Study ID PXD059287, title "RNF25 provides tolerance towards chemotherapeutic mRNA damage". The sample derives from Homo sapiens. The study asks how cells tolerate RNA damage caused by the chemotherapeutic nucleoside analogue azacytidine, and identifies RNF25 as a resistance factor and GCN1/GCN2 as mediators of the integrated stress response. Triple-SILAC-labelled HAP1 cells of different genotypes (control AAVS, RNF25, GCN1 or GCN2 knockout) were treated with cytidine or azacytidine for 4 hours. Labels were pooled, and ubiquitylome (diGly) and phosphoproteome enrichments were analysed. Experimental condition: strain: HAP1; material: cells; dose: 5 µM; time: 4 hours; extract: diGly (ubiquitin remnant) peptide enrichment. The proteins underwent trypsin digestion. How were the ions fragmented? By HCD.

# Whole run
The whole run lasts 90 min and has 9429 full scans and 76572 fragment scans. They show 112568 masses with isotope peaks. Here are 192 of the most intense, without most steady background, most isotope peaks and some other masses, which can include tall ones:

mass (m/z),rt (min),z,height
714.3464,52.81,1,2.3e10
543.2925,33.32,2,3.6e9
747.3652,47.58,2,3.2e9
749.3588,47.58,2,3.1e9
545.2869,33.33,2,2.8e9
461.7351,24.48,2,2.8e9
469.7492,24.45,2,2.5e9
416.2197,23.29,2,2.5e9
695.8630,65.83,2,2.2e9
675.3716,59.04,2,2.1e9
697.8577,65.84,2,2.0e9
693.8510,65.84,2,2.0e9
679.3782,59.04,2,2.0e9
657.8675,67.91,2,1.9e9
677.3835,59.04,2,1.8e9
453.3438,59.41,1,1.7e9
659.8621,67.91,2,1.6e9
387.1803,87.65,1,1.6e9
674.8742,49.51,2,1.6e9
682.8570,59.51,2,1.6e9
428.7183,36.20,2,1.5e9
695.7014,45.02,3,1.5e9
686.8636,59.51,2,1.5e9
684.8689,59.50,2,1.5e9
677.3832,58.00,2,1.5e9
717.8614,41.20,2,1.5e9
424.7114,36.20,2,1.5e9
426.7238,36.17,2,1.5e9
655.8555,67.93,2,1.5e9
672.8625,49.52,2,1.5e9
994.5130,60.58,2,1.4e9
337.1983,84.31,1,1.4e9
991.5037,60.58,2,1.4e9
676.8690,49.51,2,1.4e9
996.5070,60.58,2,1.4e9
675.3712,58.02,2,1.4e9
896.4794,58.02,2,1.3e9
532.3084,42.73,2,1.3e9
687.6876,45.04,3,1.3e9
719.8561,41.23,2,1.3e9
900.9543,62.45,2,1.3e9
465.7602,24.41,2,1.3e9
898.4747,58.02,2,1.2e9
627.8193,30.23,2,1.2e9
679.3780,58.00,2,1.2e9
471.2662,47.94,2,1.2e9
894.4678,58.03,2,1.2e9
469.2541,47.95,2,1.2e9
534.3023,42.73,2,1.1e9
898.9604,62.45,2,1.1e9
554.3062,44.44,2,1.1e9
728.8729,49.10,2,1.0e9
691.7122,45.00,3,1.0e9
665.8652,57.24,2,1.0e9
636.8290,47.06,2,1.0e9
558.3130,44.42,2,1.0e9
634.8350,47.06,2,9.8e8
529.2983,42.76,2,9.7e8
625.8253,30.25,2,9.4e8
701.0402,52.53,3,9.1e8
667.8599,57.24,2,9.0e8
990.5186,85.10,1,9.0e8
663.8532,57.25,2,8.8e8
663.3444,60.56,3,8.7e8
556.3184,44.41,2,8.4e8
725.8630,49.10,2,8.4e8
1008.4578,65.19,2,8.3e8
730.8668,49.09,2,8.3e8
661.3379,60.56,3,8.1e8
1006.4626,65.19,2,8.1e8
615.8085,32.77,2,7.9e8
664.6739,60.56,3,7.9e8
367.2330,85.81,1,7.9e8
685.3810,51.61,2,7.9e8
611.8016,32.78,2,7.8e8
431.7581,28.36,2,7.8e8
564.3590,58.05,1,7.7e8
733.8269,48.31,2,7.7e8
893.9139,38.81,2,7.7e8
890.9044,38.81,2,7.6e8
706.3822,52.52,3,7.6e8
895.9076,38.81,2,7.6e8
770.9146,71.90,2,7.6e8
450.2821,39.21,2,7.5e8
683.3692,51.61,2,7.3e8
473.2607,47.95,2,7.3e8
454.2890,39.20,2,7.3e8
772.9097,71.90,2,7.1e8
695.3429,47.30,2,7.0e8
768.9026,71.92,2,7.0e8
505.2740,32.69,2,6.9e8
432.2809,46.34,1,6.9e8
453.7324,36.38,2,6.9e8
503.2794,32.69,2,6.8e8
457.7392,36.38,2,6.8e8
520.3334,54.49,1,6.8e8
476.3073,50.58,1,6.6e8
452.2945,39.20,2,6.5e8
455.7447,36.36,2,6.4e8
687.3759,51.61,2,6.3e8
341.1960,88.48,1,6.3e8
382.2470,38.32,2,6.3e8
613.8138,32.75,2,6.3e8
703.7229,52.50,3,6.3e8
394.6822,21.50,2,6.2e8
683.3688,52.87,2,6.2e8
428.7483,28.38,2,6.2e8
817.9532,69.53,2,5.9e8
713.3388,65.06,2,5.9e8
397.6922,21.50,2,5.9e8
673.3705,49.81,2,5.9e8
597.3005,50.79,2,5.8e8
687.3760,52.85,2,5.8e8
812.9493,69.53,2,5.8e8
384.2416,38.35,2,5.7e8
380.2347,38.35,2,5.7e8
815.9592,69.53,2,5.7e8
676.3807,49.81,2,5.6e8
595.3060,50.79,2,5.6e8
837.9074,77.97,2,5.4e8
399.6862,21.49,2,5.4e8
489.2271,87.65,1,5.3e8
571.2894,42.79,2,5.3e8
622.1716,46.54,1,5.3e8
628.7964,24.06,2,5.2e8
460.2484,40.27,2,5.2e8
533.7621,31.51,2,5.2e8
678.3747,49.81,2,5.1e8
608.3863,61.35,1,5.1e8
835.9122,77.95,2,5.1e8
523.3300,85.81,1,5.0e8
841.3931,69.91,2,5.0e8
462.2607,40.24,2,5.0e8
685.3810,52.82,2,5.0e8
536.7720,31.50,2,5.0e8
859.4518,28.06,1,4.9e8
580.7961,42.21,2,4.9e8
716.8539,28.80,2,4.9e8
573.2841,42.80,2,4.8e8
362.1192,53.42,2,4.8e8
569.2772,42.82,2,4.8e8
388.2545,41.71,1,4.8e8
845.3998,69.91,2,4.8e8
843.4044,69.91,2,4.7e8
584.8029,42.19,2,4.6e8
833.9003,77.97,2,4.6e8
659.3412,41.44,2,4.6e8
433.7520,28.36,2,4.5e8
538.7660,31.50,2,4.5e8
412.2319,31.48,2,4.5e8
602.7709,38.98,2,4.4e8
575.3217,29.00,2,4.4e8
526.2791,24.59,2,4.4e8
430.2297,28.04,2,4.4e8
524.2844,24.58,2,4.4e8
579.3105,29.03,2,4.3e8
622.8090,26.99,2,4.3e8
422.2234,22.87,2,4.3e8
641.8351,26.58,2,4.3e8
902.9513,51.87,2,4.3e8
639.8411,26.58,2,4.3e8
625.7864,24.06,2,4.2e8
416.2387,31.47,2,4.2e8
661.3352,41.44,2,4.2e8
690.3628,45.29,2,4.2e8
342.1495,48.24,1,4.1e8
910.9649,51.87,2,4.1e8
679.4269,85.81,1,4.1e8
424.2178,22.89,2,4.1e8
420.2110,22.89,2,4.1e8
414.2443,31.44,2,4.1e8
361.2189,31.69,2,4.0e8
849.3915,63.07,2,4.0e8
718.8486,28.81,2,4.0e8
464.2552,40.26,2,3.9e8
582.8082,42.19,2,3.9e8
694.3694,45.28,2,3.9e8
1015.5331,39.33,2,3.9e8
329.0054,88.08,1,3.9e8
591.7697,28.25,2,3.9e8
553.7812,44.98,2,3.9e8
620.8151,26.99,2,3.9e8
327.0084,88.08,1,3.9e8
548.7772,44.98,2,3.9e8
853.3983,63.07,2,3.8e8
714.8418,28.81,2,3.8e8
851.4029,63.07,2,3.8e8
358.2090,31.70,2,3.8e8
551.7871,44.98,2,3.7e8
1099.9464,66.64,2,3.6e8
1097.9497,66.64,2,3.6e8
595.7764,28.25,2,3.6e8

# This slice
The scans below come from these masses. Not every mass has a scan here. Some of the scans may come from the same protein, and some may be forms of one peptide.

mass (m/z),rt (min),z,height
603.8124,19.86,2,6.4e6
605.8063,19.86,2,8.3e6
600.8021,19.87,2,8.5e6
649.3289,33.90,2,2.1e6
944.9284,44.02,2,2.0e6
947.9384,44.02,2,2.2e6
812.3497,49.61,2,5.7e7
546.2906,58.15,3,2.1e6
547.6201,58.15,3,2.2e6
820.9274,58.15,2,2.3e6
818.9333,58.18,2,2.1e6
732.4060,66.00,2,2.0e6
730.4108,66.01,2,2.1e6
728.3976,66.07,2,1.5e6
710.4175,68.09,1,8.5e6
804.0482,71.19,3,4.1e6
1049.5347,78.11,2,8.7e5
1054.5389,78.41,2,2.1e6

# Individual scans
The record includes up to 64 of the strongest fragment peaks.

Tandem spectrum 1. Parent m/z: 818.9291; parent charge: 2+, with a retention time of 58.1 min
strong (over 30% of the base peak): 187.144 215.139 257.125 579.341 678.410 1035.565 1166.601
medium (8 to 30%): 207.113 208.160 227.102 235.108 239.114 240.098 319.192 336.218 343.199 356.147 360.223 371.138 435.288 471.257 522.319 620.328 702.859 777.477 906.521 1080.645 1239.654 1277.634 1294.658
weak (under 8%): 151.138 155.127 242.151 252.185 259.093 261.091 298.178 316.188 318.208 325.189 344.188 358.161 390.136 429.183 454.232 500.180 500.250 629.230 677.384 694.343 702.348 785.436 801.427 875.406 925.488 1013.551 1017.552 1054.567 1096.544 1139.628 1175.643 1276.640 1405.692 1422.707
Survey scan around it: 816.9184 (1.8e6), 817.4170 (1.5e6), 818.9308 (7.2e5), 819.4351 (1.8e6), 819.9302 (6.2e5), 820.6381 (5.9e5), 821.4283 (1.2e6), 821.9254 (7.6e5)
Explained peaks:
ion	m/z
y1	151.138
a2	187.144
y2	208.160
b2	215.139
internal LQ	242.151
internal QQ	257.125
internal EE	259.093
internal ME	261.091
y3-H2O	318.208
y3-NH3	319.192
b3-H2O	325.189
y3	336.218
b3	343.199
internal EEV	358.161
internal MEE	390.136
y4	435.288
b4-NH3	454.232
b4	471.257
y5	522.319
y6	579.341
y7	678.410
y13-H2O^2	702.859
y8	777.477
y9	906.521
y10-H2O	1017.552
y10	1035.565
y11	1166.601
y12-NH3	1277.634
y12	1294.658
y13-NH3	1405.692
Ranked matches:
#1 TLQQMEEVVGSVQGK(+4.03), very strong, 99%

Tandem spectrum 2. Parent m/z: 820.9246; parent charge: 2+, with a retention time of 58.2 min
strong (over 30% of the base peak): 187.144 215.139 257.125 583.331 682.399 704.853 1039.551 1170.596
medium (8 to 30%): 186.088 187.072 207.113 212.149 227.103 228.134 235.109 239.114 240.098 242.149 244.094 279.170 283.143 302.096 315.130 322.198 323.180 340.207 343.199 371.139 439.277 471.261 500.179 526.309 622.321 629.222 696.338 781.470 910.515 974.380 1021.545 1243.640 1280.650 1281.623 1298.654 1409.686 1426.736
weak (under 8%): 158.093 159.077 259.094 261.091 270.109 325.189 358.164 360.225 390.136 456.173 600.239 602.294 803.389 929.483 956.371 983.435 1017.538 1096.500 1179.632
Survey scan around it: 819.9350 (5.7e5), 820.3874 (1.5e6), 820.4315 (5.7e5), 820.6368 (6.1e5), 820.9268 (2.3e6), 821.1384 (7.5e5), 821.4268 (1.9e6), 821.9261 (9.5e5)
Compared with scan 1, this peptide measures about 3.99 Da heavier. Recurring here: scan 1's b2, b3 and b4. Moved by the same mass: scan 1's y2 to 212.149, y3 to 340.207, y4 to 439.277, y5 to 526.309, y6 to 583.331.
Explained peaks:
ion	m/z
internal QG-CO	158.093
internal QG	186.088
a2	187.144
y2	212.149
b2	215.139
internal VQ	228.134
internal LQ	242.149
internal QQ	257.125
internal EE	259.094
internal ME	261.091
y3-H2O	322.198
y3-NH3	323.180
b3-H2O	325.189
y3	340.207
b3	343.199
internal EEV	358.164
internal MEE	390.136
y4	439.277
b4	471.261
y5	526.309
y6	583.331
b5	602.294
y7	682.399
y13-H2O^2	704.853
y8	781.470
y9	910.515
y10-H2O	1021.545
y10	1039.551
y11	1170.596
y12-H2O	1280.650
y12-NH3	1281.623
y12	1298.654
y13-NH3	1409.686
Ranked matches:
#1 TLQQMEEVVGSVQGK(+8.01), very strong, 99%

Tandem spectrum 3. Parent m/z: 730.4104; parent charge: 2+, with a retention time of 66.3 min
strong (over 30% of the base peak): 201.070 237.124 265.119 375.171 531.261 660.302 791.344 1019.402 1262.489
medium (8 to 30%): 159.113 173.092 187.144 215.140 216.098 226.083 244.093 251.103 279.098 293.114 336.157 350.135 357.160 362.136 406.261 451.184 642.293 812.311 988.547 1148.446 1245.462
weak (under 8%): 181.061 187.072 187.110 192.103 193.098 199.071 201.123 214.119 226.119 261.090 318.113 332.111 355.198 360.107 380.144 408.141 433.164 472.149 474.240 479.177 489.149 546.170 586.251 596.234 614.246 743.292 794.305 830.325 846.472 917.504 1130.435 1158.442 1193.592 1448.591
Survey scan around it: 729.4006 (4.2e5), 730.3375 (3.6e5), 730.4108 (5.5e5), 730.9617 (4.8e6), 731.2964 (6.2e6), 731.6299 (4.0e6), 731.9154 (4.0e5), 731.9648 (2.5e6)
Explained peaks:
ion	m/z
b2	173.092
b4-H2O	355.198
y4	406.261
y7	846.472
y8	917.504
y9	988.547
Ranked matches:
#1 TALSVAALC[+125.0477]VPASK[+4.0251], moderate, 70%

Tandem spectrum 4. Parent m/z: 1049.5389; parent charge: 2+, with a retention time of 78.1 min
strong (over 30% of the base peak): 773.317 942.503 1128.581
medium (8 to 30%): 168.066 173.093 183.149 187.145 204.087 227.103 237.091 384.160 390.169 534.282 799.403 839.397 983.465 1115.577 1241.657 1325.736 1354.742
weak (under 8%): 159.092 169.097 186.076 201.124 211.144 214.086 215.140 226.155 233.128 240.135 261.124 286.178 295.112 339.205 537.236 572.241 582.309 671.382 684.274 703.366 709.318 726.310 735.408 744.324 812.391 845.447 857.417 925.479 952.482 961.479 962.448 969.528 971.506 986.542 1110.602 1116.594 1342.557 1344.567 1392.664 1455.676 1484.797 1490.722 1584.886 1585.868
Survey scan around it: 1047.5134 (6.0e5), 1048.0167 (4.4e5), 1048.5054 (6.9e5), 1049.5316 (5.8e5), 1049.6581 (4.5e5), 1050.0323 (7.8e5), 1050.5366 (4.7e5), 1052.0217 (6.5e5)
Explained peaks:
ion	m/z
W immonium	159.092
internal PA	169.097
b2	173.093
internal SL	201.124
b3	286.178
internal LC[+125.0477]TE	572.241
y6	671.382
b6-H2O	726.310
b6	744.324
b7-H2O	839.397
y8	845.447
b7	857.417
y9-NH3	925.479
y9	942.503
b8-H2O	952.482
y10	1128.581
y11	1241.657
y12	1354.742
Ranked matches:
#1 TALC[+125.0477]TELLWPSSPASLQR, strong, 90%

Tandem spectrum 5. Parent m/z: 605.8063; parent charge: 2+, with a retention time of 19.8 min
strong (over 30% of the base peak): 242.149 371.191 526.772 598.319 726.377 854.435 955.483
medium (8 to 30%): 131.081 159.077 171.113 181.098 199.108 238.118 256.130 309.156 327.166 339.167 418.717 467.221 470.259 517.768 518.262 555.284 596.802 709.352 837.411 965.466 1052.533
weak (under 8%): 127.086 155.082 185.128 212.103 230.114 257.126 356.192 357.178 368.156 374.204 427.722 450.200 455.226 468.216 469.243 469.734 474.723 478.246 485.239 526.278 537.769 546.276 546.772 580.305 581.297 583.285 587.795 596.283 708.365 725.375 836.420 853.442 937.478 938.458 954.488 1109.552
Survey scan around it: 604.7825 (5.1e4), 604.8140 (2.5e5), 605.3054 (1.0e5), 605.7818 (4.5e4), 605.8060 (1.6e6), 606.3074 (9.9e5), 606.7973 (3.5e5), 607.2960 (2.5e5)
Explained peaks:
ion	m/z
internal GP-CO	127.086
a2	131.081
internal GP	155.082
b2	159.077
internal PT-CO	171.113
internal PT-H2O	181.098
y1	185.128
internal PT	199.108
internal TQ-H2O	212.103
internal TQ	230.114
b3-H2O	238.118
y2	242.149
b3	256.130
internal QQ	257.126
internal PTQ-H2O	309.156
internal PTQ	327.166
b4-H2O	339.167
internal QQV	356.192
b4	357.178
y3	371.191
y7-H2O^2	418.717
y7^2	427.722
internal PTQQ	455.226
b5-H2O	467.221
y8-H2O^2	469.243
y8-NH3^2	469.734
y4	470.259
y8^2	478.246
b5	485.239
y9-H2O^2	517.768
y9-NH3^2	518.262
y9^2	526.772
y10-H2O^2	546.276
y10-NH3^2	546.772
y10^2	555.284
y5-H2O	580.305
y5-NH3	581.297
internal PTQQQ	583.285
prec-H2O^2	596.802
y5	598.319
y6-H2O	708.365
y6-NH3	709.352
y6	726.377
y7-H2O	836.420
y7-NH3	837.411
y7	854.435
y8-H2O	937.478
y8-NH3	938.458
y8	955.483
y9	1052.533
y10	1109.552
Ranked matches:
#1 TGPTQQQVEGR(+10.01), very strong, 99%

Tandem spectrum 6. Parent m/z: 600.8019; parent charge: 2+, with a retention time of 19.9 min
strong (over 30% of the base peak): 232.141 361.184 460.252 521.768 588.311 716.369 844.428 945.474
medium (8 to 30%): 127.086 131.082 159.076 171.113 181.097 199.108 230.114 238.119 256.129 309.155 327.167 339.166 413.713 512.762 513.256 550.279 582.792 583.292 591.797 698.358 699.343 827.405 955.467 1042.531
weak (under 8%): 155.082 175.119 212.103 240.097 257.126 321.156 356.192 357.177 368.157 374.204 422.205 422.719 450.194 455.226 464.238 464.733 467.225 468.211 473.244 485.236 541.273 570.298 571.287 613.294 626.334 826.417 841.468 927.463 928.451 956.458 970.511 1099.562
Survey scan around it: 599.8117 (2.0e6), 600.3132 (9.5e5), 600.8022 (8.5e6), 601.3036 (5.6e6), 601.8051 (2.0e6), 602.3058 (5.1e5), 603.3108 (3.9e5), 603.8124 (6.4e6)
Relative to scan 5, this peptide measures about 10.01 Da lighter. Shared peaks include scan 5's b2, b3, b4 and b5. Shifted by that mass: that scan's y1 to 175.119, y2 to 232.141, y3 to 361.184, y4 to 460.252, y5 to 588.311.
Explained peaks:
ion	m/z
internal GP-CO	127.086
a2	131.082
internal GP	155.082
b2	159.076
internal PT-CO	171.113
y1	175.119
internal PT-H2O	181.097
internal PT	199.108
internal TQ-H2O	212.103
internal TQ	230.114
y2	232.141
b3-H2O	238.119
b3	256.129
internal QQ	257.126
internal PTQ-H2O	309.155
internal PTQ	327.167
b4-H2O	339.166
internal QQV	356.192
b4	357.177
y3	361.184
y7-H2O^2	413.713
y7^2	422.719
internal PTQQ	455.226
y4	460.252
y8-H2O^2	464.238
y8-NH3^2	464.733
b5-H2O	467.225
b5-NH3	468.211
y8^2	473.244
b5	485.236
y9-H2O^2	512.762
y9-NH3^2	513.256
y9^2	521.768
y10-H2O^2	541.273
y10^2	550.279
y5-H2O	570.298
y5-NH3	571.287
y5	588.311
prec-H2O^2	591.797
b6	613.294
y6-H2O	698.358
y6-NH3	699.343
y6	716.369
y7-H2O	826.417
y7-NH3	827.405
y7	844.428
y8-H2O	927.463
y8-NH3	928.451
y8	945.474
y9	1042.531
Ranked matches:
#1 TGPTQQQVEGR, very strong, 99%

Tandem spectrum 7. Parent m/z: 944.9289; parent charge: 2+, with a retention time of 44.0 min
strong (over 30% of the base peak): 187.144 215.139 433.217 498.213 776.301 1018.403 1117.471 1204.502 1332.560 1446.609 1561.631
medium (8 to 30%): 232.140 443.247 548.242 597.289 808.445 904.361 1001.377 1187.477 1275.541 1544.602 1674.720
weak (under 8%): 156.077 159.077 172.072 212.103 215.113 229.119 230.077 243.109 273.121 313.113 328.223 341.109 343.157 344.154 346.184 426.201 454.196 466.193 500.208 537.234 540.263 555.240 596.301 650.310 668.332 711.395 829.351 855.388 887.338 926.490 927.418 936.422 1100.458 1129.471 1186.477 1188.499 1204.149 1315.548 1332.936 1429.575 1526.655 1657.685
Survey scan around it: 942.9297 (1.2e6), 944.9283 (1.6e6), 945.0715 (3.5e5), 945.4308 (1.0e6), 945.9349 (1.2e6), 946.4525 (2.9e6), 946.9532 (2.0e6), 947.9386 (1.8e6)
Explained peaks:
ion	m/z
internal AS	159.077
internal NG	172.072
a2	187.144
y2-NH3	215.113
b2	215.139
internal LD	229.119
internal DN	230.077
y2	232.140
internal NQ	243.109
b3	328.223
y3	346.184
y4	433.217
b4	443.247
b5-NH3	540.263
y5	548.242
b6-H2O	596.301
b6-NH3	597.289
b7-NH3	668.332
y6	776.301
y15-NH3^2	829.351
y7-NH3	887.338
y7	904.361
prec-NH3^2	936.422
y8-NH3	1001.377
y8	1018.403
y9	1117.471
y10-NH3	1187.477
y10	1204.502
y11	1275.541
y12	1332.560
y13-NH3	1429.575
y13	1446.609
b14-NH3	1526.655
y14-NH3	1544.602
y14	1561.631
y15	1674.720
Ranked matches:
#1 TLLDNGASVNQC[+125.0477]DSNGR, strong, 90%

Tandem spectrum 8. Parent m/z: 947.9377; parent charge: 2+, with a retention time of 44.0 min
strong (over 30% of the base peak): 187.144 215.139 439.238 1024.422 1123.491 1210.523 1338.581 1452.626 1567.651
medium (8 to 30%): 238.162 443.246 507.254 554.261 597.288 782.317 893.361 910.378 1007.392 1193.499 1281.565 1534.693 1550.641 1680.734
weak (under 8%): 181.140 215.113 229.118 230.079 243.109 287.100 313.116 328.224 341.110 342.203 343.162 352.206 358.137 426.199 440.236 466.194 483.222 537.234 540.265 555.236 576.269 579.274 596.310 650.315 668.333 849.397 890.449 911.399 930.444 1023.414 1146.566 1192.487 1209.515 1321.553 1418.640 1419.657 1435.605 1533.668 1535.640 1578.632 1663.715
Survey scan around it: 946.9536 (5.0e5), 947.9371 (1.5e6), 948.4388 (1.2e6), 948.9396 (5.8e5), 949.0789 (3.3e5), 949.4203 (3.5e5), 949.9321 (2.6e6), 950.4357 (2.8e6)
Relative to scan 7, this peptide measures about 6.02 Da heavier. Shared peaks include scan 7's b2, b3 and b4. Shifted by that mass: that scan's y2 to 238.162, y3 to 352.206, y4 to 439.238, y5 to 554.261, y6 to 782.317.
Explained peaks:
ion	m/z
y1	181.140
a2	187.144
internal NQ-CO	215.113
b2	215.139
internal LD	229.118
internal DN	230.079
y2	238.162
internal NQ	243.109
internal DNG	287.100
b3	328.224
internal LLD	342.203
internal LDN	343.162
y3	352.206
internal DNGA	358.137
y4	439.238
b4	443.246
y5-NH3	537.234
b5-NH3	540.265
y5	554.261
b6-H2O	596.310
b6-NH3	597.288
y6	782.317
y7-NH3	893.361
y7	910.378
y8-NH3	1007.392
y8	1024.422
y9	1123.491
y10-NH3	1193.499
y10	1210.523
y11	1281.565
y12-NH3	1321.553
y12	1338.581
y13-NH3	1435.605
y13	1452.626
y14	1567.651
y15-NH3	1663.715
y15	1680.734
Ranked matches:
#1 TLLDNGASVNQC[+125.0477]DSNGR[+6.0201], strong, 90%

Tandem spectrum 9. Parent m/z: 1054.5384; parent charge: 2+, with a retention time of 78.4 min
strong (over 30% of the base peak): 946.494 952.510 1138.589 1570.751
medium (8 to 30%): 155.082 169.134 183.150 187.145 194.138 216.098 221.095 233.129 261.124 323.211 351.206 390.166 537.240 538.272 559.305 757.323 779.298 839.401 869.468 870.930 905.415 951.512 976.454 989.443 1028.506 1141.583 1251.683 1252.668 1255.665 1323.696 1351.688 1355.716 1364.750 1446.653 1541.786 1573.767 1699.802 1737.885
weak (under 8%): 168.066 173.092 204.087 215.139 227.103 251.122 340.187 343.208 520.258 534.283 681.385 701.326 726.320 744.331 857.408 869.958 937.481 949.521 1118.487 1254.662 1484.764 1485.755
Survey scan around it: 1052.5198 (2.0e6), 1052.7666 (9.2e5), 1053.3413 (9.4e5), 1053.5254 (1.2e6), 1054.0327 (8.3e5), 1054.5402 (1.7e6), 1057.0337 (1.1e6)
Relative to scan 4, this peptide measures about 10.00 Da heavier. Shared peaks include that scan's b2, b6 and b7. Moved by the same mass: scan 4's y6 to 681.385, y9 to 952.510, y10 to 1138.589, y11 to 1251.683, y12 to 1364.750.
Explained peaks:
ion	m/z
b2-H2O	155.082
b2	173.092
y6	681.385
b6-H2O	726.320
b6	744.331
b7-H2O	839.401
b7	857.408
y9	952.510
y10	1138.589
y11	1251.683
y12	1364.750
Ranked matches:
#1 TALC[+125.0477]TELLWPSSPASLQR[+10.0083], strong, 90%

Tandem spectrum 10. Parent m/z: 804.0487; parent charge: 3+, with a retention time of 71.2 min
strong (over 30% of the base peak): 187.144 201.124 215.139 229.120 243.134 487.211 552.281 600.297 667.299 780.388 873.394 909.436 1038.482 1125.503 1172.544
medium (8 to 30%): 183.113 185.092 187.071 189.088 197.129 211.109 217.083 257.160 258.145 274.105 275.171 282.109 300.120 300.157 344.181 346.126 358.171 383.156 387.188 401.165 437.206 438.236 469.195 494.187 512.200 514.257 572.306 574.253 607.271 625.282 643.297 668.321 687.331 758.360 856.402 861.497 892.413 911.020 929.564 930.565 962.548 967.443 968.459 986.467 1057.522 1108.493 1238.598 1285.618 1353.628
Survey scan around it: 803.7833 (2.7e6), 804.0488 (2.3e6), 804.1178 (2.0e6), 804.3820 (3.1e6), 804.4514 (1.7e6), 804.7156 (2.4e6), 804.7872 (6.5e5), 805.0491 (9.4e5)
Explained peaks:
ion	m/z
internal IS-H2O	183.113
internal AD	187.071
internal SE-CO	189.088
internal IS	201.124
y3-NH3^2	211.109
internal EI-CO	215.139
internal SE	217.083
internal DL	229.120
internal EI	243.134
y2-H2O	257.160
y2-NH3	258.145
internal SAD	274.105
y2	275.171
internal ADL	300.157
internal SEE	346.126
b2	358.171
internal ISAD	387.188
b7^2	437.206
y3	438.236
b3-H2O	469.195
b3	487.211
y4	552.281
a4	572.306
b4	600.297
y5	667.299
b5	687.331
b6	758.360
y6	780.388
b7	873.394
y7-NH3	892.413
y7	909.436
b8-H2O	968.459
b8	986.467
y8	1038.482
b9	1057.522
y9-NH3	1108.493
y9	1125.503
b10	1172.544
y10	1238.598
b11	1285.618
y11	1353.628
Ranked matches:
#1 DK(+114.04)EISADLADLSEELDNYQK, very strong, 99%

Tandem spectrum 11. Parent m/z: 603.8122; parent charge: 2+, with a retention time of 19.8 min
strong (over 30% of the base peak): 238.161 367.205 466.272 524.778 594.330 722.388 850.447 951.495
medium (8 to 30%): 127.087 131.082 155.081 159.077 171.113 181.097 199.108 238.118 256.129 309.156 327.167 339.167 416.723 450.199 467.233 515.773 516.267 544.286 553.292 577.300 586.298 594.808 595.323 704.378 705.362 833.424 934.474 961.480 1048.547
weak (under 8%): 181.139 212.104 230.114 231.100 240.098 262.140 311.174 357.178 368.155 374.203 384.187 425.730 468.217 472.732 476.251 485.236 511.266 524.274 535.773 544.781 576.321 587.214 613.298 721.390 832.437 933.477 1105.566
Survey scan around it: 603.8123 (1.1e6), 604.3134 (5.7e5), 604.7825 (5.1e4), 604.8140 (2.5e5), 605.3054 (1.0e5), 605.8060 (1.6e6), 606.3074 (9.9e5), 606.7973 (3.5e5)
Against scan 6, the neutral mass is about 6.02 Da heavier. The peaks in common include scan 6's b2, b3, b4, b5 and b6. Shifted by that mass: scan 6's y1 to 181.139, y2 to 238.161, y3 to 367.205, y4 to 466.272, y5 to 594.330.
Explained peaks:
ion	m/z
internal GP-CO	127.087
a2	131.082
internal GP	155.081
b2	159.077
internal PT-CO	171.113
internal PT-H2O	181.097
y1	181.139
internal PT	199.108
internal TQ-H2O	212.104
internal TQ	230.114
b3-H2O	238.118
y2	238.161
b3	256.129
internal PTQ-H2O	309.156
internal PTQ	327.167
b4-H2O	339.167
b4	357.178
y3	367.205
internal GPTQ	384.187
y7-H2O^2	416.723
y7^2	425.730
y4	466.272
y8^2	476.251
b5	485.236
y9-H2O^2	515.773
y9-NH3^2	516.267
y9^2	524.778
y10-H2O^2	544.286
y10-NH3^2	544.781
y10^2	553.292
y5-H2O	576.321
y5-NH3	577.300
y5	594.330
prec-H2O^2	594.808
b6	613.298
y6-H2O	704.378
y6-NH3	705.362
y6	722.388
y7-H2O	832.437
y7-NH3	833.424
y7	850.447
y8-H2O	933.477
y8-NH3	934.474
y8	951.495
y9	1048.547
y10	1105.566
Ranked matches:
#1 TGPTQQQVEGR(+6.02), very strong, 99%

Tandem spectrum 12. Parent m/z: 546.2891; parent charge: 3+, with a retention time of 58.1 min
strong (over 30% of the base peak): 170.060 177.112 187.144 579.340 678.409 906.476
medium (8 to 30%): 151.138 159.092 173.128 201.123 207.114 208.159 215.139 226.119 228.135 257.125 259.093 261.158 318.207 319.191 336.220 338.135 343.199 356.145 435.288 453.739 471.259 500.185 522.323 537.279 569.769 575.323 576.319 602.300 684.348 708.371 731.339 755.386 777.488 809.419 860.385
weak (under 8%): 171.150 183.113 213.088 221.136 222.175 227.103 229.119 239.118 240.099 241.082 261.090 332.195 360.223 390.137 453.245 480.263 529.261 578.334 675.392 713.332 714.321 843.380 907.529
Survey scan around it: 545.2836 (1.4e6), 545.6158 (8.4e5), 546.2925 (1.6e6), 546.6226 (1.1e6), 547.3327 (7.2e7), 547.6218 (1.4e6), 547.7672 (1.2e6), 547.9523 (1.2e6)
Same neutral mass as scan 1, at another charge and at about the same time. The peaks in common include that scan's y1, y2, y3, y4, y5, y6, y7 and y8.
Explained peaks:
ion	m/z
y1	151.138
a2	187.144
internal EV-CO	201.123
y2	208.159
b2	215.139
internal VQ	228.135
internal EV	229.119
internal EE-H2O	241.082
internal QQ	257.125
internal EE	259.093
internal ME	261.090
y3-H2O	318.207
y3-NH3	319.191
y3	336.220
b3	343.199
internal MEE	390.137
y4	435.288
b4-H2O	453.245
b4	471.259
y5	522.323
y6	579.340
b5	602.300
y7	678.409
b6-H2O	713.332
b6-NH3	714.321
b6	731.339
y8	777.488
b7	860.385
Ranked matches:
#1 TLQQMEEVVGSVQGK(+4.03), very strong, 99%

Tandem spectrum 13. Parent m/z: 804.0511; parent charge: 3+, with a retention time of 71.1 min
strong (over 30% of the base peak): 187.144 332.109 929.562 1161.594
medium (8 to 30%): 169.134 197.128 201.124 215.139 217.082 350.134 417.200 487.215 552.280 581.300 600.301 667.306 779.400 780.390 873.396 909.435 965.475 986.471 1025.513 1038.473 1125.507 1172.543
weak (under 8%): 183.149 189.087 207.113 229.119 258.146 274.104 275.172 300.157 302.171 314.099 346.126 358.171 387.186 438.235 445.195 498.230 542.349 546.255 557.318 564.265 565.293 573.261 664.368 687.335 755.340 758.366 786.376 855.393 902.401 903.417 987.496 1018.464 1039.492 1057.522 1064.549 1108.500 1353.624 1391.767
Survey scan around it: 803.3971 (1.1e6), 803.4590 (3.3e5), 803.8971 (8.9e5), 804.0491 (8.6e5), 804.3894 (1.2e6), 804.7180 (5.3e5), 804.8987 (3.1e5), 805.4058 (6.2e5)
The same precursor as scan 10 and at about the same time. Shared peaks include that scan's y3, y4, y5, y6, y7, y8, y9 and y11.
Explained peaks:
ion	m/z
y2-NH3	258.146
internal SAD	274.104
y2	275.172
internal ADL	300.157
internal SEE	346.126
b2	358.171
internal ISAD	387.186
y3	438.235
internal DLSE	445.195
b3	487.215
y4	552.280
b4	600.301
y5	667.306
b5	687.335
b6	758.366
y6	780.390
b7-H2O	855.393
b7	873.396
y7	909.435
b8	986.471
y18-NH3^2	1018.464
y8	1038.473
b9	1057.522
y9	1125.507
b10	1172.543
y11	1353.624
Ranked matches:
#1 DK(+114.04)EISADLADLSEELDNYQK, very strong, 99%

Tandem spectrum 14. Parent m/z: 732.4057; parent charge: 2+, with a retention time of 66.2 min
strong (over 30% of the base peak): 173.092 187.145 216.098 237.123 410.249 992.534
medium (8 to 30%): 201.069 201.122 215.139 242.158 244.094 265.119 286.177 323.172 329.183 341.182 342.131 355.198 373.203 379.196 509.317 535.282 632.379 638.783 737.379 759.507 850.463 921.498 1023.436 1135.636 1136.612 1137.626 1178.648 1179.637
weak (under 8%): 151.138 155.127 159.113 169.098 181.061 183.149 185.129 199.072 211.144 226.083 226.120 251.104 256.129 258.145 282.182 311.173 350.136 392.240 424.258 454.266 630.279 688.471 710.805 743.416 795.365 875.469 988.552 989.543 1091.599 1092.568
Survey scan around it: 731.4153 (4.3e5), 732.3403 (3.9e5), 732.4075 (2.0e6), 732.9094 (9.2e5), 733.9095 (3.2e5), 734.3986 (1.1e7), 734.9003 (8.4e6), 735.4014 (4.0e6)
Explained peaks:
ion	m/z
y1	155.127
internal PA	169.098
b2	173.092
internal AL	185.129
internal LS	201.122
y2	242.158
internal PAS	256.129
internal SVA	258.145
b3	286.177
internal SVAA	329.183
b4-H2O	355.198
y4-H2O	392.240
y4	410.249
b5-H2O	454.266
y5	509.317
y6	737.379
y7	850.463
y8	921.498
y9	992.534
y10	1091.599
Ranked matches:
#1 TALSVAALC[+125.0477]VPASK[+8.0142], strong, 90%

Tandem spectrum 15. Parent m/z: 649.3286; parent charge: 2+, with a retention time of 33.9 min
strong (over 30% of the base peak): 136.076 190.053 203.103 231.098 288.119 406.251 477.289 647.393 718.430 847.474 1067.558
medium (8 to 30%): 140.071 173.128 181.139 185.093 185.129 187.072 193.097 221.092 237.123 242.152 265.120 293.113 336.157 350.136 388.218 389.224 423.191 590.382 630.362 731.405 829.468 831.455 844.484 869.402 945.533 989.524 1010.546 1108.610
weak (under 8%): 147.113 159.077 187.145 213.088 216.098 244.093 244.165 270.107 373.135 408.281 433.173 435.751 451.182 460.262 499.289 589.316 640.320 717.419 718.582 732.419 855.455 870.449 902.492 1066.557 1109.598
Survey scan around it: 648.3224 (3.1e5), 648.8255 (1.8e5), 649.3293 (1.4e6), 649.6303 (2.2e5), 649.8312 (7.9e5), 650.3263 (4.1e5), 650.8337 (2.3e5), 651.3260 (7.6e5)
Explained peaks:
ion	m/z
Y immonium	136.076
y1	147.113
b1	190.053
y4	388.218
y5	630.362
prec-H2O^2	640.320
y6	731.405
y7	844.484
y8	945.533
y9	1108.610
Ranked matches:
#1 (+42.01)-M(+15.99)YTITK(+114.04)GPSK, very strong, 98%

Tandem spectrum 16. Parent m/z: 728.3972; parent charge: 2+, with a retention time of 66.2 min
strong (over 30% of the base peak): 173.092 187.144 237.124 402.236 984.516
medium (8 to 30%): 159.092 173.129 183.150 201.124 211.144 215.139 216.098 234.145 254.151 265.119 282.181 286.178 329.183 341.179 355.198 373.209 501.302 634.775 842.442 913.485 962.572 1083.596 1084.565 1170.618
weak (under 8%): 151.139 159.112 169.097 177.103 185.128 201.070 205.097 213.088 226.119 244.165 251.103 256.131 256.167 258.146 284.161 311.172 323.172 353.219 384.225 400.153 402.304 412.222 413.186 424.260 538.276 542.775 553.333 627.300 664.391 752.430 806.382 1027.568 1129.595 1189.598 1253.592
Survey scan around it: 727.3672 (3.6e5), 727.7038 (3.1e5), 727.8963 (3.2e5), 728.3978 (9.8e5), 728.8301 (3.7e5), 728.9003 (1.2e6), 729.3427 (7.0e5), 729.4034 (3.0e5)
Compared with scan 14, this peptide measures about 8.02 Da lighter. The peaks in common include that scan's b2 and b3. Shifted by that mass: scan 14's y2 to 234.145, y4 to 402.236, y5 to 501.302, y7 to 842.442, y8 to 913.485.
Explained peaks:
ion	m/z
internal PA	169.097
b2	173.092
internal LS-CO	173.129
internal AL	185.128
internal LS	201.124
y2	234.145
internal PAS	256.131
internal AAL	256.167
internal SVA	258.146
b3	286.178
internal SVAA	329.183
b4-H2O	355.198
b4	373.209
y4-H2O	384.225
y4	402.236
internal ALC[+125.0477]	413.186
y5	501.302
y7	842.442
y8	913.485
y9	984.516
y10	1083.596
y11	1170.618
Ranked matches:
#1 TALSVAALC[+125.0477]VPASK, strong, 90%

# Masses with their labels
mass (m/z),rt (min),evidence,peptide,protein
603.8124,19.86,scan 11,TGPTQQQVEGR(+6.02),MCRIP2
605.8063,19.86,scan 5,TGPTQQQVEGR(+10.01),MCRIP2
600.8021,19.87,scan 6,TGPTQQQVEGR,MCRIP2
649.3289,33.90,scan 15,(+42.01)-M(+15.99)YTITK(+114.04)GPSK,MCRIP2
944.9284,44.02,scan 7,TLLDNGASVNQC[+125.0477]DSNGR,ANKRD50
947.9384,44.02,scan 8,TLLDNGASVNQC[+125.0477]DSNGR[+6.0201],ANKRD50
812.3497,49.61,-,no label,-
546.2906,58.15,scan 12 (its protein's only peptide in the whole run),TLQQMEEVVGSVQGK(+4.03),TTC5 (rests on one peptide)
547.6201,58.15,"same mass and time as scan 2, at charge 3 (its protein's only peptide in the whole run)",TLQQMEEVVGSVQGK(+8.01),TTC5 (rests on one peptide)
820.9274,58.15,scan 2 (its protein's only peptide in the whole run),TLQQMEEVVGSVQGK(+8.01),TTC5 (rests on one peptide)
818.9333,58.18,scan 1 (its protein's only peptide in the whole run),TLQQMEEVVGSVQGK(+4.03),TTC5 (rests on one peptide)
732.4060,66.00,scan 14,TALSVAALC[+125.0477]VPASK[+8.0142],ANKRD50
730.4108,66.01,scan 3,TALSVAALC[+125.0477]VPASK[+4.0251] (uncertain),"ANKRD50, if the peptide is right"
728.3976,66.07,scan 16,TALSVAALC[+125.0477]VPASK,ANKRD50
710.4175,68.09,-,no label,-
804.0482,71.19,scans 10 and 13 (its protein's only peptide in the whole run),DK(+114.04)EISADLADLSEELDNYQK,NETO2 (rests on one peptide)
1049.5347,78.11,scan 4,TALC[+125.0477]TELLWPSSPASLQR,ANKRD50
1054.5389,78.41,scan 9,TALC[+125.0477]TELLWPSSPASLQR[+10.0083],ANKRD50

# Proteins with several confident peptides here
- Scans 4, 7, 8, 9, 14 and 16: 3 peptides of Ankyrin repeat domain-containing protein 50 (ANKRD50, Q9ULJ7). These scans cover residues 84-101, 530-546 and 712-725 of its 1429 residues. Scan 3 may belong here too.
- Scans 5, 6, 11 and 15: 2 peptides of MAPK regulated corepressor interacting protein 2 (MCRIP2, Q9BUT9). These scans cover residues 1-10 and 17-27 of its 160 residues.